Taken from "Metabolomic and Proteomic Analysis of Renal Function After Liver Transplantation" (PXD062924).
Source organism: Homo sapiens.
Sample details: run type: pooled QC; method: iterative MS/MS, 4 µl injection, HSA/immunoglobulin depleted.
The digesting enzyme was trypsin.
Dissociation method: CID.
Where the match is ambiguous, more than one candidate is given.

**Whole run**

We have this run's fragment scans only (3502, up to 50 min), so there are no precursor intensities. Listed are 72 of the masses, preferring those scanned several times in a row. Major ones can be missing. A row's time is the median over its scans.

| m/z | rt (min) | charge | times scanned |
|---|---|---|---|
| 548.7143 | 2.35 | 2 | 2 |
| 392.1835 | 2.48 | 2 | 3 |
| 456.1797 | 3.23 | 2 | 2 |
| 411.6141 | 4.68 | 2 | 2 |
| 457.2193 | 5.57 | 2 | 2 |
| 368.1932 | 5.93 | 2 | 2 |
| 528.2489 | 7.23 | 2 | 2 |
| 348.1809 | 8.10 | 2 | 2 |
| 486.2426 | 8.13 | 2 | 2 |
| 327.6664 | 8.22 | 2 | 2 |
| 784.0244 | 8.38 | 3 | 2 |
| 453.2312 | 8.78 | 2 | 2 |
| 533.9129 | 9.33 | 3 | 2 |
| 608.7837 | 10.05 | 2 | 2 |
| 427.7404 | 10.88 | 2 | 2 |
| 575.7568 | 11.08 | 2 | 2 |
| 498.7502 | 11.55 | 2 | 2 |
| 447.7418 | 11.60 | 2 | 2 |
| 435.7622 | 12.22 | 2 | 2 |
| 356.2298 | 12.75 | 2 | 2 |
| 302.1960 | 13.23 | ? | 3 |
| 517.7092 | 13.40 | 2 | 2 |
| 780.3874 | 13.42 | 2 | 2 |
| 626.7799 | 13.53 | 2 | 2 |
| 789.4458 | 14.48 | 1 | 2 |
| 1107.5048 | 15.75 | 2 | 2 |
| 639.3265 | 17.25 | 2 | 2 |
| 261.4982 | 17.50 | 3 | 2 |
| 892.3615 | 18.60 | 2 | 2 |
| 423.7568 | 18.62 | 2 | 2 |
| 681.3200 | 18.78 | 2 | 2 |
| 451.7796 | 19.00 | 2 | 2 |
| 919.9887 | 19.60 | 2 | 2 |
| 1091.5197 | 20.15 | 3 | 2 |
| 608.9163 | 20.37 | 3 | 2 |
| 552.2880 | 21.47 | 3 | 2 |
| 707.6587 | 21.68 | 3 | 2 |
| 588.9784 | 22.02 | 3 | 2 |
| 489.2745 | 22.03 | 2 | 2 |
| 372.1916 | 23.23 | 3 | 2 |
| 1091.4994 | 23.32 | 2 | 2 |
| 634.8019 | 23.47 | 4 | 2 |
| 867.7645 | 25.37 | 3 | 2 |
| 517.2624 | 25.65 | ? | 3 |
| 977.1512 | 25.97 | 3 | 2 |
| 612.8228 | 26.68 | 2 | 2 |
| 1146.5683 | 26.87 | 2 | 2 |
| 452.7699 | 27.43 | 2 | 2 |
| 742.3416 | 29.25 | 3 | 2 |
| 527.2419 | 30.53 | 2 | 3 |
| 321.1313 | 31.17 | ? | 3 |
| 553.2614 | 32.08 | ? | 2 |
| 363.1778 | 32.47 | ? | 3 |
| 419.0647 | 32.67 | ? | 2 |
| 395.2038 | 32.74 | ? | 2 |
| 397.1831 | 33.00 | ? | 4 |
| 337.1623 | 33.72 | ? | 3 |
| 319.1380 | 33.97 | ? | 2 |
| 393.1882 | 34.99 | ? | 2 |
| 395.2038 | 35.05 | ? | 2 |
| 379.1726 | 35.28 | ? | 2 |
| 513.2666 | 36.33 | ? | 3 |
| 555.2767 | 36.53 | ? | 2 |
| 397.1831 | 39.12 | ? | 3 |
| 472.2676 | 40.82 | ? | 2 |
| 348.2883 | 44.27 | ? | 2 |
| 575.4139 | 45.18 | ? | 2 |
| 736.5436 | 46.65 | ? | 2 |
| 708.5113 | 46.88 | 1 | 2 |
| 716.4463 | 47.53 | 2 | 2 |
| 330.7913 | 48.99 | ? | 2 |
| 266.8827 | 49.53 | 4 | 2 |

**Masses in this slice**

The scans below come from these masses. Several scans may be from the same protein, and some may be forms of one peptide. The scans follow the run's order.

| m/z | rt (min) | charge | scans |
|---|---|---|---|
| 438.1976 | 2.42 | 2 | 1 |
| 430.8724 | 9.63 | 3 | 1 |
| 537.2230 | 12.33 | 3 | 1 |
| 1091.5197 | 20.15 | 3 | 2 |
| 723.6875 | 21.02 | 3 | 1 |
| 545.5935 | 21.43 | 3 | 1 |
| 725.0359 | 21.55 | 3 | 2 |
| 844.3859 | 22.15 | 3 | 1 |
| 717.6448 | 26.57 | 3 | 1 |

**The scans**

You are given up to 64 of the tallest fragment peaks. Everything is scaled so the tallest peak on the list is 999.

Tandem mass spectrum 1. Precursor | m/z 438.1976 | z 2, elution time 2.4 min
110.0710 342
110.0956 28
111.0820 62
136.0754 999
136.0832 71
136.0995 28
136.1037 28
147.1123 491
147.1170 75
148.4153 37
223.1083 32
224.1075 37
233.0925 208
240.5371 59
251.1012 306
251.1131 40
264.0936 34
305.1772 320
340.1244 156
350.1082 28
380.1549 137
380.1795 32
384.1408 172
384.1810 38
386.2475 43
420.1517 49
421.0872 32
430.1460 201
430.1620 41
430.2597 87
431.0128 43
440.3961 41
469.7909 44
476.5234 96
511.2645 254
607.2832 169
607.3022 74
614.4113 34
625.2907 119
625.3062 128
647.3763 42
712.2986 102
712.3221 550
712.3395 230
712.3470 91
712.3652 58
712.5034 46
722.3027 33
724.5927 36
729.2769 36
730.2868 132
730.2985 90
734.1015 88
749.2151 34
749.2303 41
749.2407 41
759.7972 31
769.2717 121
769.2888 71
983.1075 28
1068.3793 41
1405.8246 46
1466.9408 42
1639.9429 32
Peak assignments:
147.1123 → y(1)
625.2907 → y(5)
712.3221 → y(6)
251.1012 → b(2)
729.2769 → b(6)
607.2832 → y(5)-H2O
233.0925 → b(2)-H2O
223.1083 → a(2)
340.1244 → internal-SDH
110.0710 → imm H
136.0754 → imm Y
Suggested sequence: YSDHPEK
Chance of being right: 0.65
Runners-up: other 0.35

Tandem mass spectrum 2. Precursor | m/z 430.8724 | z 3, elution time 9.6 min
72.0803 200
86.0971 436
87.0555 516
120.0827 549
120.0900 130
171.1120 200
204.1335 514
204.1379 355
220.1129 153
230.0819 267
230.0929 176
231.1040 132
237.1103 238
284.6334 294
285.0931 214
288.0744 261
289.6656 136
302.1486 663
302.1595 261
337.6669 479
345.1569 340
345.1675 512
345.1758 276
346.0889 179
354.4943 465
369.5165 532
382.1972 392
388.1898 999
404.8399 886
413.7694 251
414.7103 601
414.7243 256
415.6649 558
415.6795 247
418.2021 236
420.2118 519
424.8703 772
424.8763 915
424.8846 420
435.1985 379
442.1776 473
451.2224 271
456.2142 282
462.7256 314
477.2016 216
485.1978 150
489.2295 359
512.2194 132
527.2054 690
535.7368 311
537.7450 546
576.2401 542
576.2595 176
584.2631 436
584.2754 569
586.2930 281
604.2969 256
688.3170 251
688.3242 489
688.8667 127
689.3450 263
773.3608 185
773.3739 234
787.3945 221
Peak assignments:
204.1335 → y(2)
420.2118 → y(4)
688.3242 → y(7)
787.3945 → y(8)
451.2224 → y(9)++
388.1898 → y(12)+++
424.8703 → precursor-H2O+++
72.0803 → imm V
87.0555 → imm N
120.0827 → imm F
Suggested sequence: QGFGNVAT(-18.01)NTDGK
Chance of being right: 0.30
Runners-up: other 0.70

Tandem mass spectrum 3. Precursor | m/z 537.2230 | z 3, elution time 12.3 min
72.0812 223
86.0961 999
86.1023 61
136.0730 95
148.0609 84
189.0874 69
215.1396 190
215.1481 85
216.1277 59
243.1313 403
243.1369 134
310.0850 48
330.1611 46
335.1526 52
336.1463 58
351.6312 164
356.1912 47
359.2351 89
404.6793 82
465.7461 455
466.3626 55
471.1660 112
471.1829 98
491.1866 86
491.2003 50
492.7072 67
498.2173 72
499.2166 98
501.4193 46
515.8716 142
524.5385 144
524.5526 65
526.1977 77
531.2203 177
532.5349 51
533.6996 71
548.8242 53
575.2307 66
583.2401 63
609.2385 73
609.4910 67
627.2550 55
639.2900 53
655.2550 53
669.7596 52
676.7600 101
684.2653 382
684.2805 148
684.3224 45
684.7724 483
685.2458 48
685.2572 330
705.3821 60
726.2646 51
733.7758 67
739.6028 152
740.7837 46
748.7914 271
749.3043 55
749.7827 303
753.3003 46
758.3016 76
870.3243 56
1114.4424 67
Peak assignments: none made
Suggested sequence: none found

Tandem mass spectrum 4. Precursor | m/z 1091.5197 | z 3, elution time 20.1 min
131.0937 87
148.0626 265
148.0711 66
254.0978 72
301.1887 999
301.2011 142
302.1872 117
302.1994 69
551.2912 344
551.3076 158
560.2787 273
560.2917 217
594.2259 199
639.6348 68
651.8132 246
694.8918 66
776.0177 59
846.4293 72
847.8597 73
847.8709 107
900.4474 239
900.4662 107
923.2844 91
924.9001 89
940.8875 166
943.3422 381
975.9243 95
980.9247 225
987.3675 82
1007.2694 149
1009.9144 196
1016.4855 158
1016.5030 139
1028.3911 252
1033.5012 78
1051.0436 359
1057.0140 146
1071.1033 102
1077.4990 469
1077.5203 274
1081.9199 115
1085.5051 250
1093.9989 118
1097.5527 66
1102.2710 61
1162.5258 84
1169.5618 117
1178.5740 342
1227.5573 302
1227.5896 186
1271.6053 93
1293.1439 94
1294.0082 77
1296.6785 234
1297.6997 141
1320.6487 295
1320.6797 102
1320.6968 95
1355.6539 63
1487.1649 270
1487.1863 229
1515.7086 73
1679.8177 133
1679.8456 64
Peak assignments: none made
Suggested sequence: not identified

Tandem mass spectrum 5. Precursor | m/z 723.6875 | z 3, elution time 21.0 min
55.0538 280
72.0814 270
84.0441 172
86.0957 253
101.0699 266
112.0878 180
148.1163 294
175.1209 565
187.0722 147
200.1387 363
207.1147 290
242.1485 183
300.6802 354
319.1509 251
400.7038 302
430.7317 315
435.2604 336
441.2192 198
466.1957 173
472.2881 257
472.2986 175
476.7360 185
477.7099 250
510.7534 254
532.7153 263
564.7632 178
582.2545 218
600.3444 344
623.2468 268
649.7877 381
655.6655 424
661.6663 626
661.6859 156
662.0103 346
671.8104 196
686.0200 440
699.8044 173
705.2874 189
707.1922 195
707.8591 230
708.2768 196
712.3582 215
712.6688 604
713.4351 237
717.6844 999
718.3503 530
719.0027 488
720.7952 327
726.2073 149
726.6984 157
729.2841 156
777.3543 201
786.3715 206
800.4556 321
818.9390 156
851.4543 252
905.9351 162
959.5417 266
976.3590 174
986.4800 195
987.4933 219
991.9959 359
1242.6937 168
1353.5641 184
Peak assignments:
175.1209 → y(1)
472.2881 → y(4)
600.3444 → y(5)
300.6802 → y(5)++
713.4351 → y(6)
800.4556 → y(7)
991.9959 → y(17)++
661.6663 → y(17)+++
187.0722 → b(2)
905.9351 → b(16)++
717.6844 → precursor-H2O+++
72.0814 → imm V
84.0441 → imm E-H2O
86.0957 → imm L/I
101.0699 → imm Q
112.0878 → imm R-NH3
Suggested sequence: DAPDHQELNLDVSLQLPSR + a sodium ion in place of a proton (+21.982 Da) (site open)
Chance of being right: 0.40
Runners-up: other 0.60

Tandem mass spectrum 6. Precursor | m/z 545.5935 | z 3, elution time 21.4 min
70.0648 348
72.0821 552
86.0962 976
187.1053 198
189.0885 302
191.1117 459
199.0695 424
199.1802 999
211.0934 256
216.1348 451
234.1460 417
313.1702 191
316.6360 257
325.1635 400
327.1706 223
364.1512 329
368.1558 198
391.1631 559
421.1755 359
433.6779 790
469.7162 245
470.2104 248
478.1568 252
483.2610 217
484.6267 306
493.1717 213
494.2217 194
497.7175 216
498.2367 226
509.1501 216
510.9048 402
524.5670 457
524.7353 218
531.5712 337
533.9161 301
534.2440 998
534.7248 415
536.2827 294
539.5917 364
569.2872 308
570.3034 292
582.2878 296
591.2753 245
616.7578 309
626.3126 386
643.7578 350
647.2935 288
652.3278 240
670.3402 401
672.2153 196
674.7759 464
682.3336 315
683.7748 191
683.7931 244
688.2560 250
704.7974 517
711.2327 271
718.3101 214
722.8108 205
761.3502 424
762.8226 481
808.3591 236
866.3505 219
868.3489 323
Peak assignments:
234.1460 → y(2)
191.1117 → y(3)++
569.2872 → y(5)
670.3402 → y(6)
647.2935 → y(11)++
704.7974 → y(12)++
761.3502 → y(13)++
866.3505 → b(7)
216.1348 → y(2)-H2O
652.3278 → y(6)-H2O
199.1802 → a(2)
539.5917 → precursor-H2O+++
72.0821 → imm V
86.0962 → imm L/I
Suggested sequence: LLDNWDSVTSTFSK plus a sodium ion in place of a proton (+21.982 Da), site not determined
Chance of being right: 0.90

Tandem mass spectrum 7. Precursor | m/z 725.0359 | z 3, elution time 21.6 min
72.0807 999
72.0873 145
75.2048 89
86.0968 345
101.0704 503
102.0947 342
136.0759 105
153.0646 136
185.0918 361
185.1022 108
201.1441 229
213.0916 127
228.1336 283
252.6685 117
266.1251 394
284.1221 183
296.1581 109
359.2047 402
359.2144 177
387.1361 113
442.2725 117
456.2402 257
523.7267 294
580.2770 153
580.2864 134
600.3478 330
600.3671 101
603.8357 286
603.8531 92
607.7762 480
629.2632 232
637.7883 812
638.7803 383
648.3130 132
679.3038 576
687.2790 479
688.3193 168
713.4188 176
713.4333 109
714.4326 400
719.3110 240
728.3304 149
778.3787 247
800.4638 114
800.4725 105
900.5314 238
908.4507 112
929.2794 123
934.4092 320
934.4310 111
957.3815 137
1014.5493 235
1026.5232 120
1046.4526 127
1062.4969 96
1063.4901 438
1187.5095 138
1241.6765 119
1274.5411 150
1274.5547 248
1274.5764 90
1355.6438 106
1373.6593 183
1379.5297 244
Peak assignments:
359.2047 → y(3)
600.3478 → y(5)
713.4333 → y(6)
800.4638 → y(7)
1014.5493 → y(9)
1241.6765 → y(11)
1046.4526 → b(9)
523.7267 → b(9)++
580.2770 → b(10)++
1274.5547 → b(11)
637.7883 → b(11)++
1373.6593 → b(12)
228.1336 → y(4)-NH3++
629.2632 → b(11)-NH3++
1355.6438 → b(12)-H2O
778.3787 → b(14)-H2O++
185.0918 → a(2)
284.1221 → internal-APD
72.0807 → imm V
86.0968 → imm L/I
101.0704 → imm Q
Suggested sequence: (+26.02)-DAPDHQELNLDVSLQLPSR
Chance of being right: 0.35
Runners-up: other 0.65

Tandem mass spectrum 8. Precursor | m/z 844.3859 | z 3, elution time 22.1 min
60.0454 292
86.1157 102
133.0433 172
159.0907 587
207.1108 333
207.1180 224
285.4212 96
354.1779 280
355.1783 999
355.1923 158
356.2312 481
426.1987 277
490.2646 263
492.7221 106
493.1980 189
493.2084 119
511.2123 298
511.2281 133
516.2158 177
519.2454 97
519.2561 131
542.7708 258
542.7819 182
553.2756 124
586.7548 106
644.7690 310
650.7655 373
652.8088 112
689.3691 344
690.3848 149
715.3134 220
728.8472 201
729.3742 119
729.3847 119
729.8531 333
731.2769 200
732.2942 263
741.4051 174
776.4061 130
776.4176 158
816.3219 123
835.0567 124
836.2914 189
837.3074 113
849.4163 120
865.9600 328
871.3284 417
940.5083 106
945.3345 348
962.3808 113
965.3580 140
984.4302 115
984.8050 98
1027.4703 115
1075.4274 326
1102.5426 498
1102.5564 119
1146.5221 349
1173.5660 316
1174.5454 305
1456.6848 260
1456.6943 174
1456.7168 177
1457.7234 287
Peak assignments:
689.3691 → y(6)
776.4176 → y(7)
1102.5426 → y(9)
1173.5660 → y(10)
1456.7168 → y(12)
728.8472 → y(12)++
731.2769 → b(8)
1075.4274 → b(11)
542.7708 → y(9)-H2O++
776.4061 → y(13)-H2O++
511.2123 → b(6)-H2O
133.0433 → imm C(cam)
159.0907 → imm W
1457.7234 → y(12) isotope
Suggested sequence: (+26.02)-SGAGTEDSAC(+57.02)IPWAYYSTVDQVK
Chance of being right: 0.35
Runners-up: other 0.65

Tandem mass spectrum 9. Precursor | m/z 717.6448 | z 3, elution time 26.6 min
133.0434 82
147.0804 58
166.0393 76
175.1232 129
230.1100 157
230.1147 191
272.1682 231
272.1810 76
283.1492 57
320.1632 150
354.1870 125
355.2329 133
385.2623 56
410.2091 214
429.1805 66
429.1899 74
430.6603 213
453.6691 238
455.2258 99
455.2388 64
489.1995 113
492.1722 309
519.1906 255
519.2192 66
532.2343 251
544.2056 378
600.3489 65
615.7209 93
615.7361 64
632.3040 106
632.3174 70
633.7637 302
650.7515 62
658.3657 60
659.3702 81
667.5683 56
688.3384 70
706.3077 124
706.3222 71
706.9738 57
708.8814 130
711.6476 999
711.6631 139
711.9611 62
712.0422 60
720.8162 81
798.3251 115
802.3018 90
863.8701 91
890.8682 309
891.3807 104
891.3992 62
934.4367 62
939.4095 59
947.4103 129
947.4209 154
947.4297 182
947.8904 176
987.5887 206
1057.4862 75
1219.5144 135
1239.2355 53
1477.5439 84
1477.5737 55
Peak assignments:
272.1682 → y(2)
385.2623 → y(3)
658.3657 → y(5)
890.8682 → y(14)++
947.4103 → y(15)++
410.2091 → b(4)-H2O
230.1147 → a(2)
711.6476 → precursor-H2O+++
711.9611 → precursor-NH3+++
133.0434 → imm C(cam)
Suggested sequence: EQLGEFYEALDC(+57.02)LC(+57.02)IPR with a calcium ion in place of two protons (+37.947 Da) (unlocalised)
Chance of being right: 0.35
Runners-up: other 0.65

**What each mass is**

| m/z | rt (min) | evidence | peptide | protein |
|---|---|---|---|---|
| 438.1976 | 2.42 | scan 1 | YSDHPEK (uncertain) | CP, if the peptide is right |
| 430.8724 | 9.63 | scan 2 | QGFGNVAT(-18.01)NTDGK (only a guess) | FGB, if the peptide is right |
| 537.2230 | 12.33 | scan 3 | unlabelled | - |
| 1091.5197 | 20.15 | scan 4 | unlabelled | - |
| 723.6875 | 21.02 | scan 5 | DAPDHQELNLDVSLQLPSR with a sodium ion in place of a proton (+21.982 Da) (unlocalised) (only a guess) | C3, if the peptide is right |
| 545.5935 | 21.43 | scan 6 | LLDNWDSVTSTFSK + a sodium ion in place of a proton (+21.982 Da) (site open) | APOA1 |
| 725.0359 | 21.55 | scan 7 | (+26.02)-DAPDHQELNLDVSLQLPSR (only a guess) | C3, if the peptide is right |
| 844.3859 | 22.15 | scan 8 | (+26.02)-SGAGTEDSAC(+57.02)IPWAYYSTVDQVK (only a guess) | CP, if the peptide is right |
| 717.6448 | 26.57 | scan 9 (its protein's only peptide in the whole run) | EQLGEFYEALDC(+57.02)LC(+57.02)IPR plus a calcium ion in place of two protons (+37.947 Da), site not determined (only a guess) | ORM2, if the peptide is right (rests on one peptide) |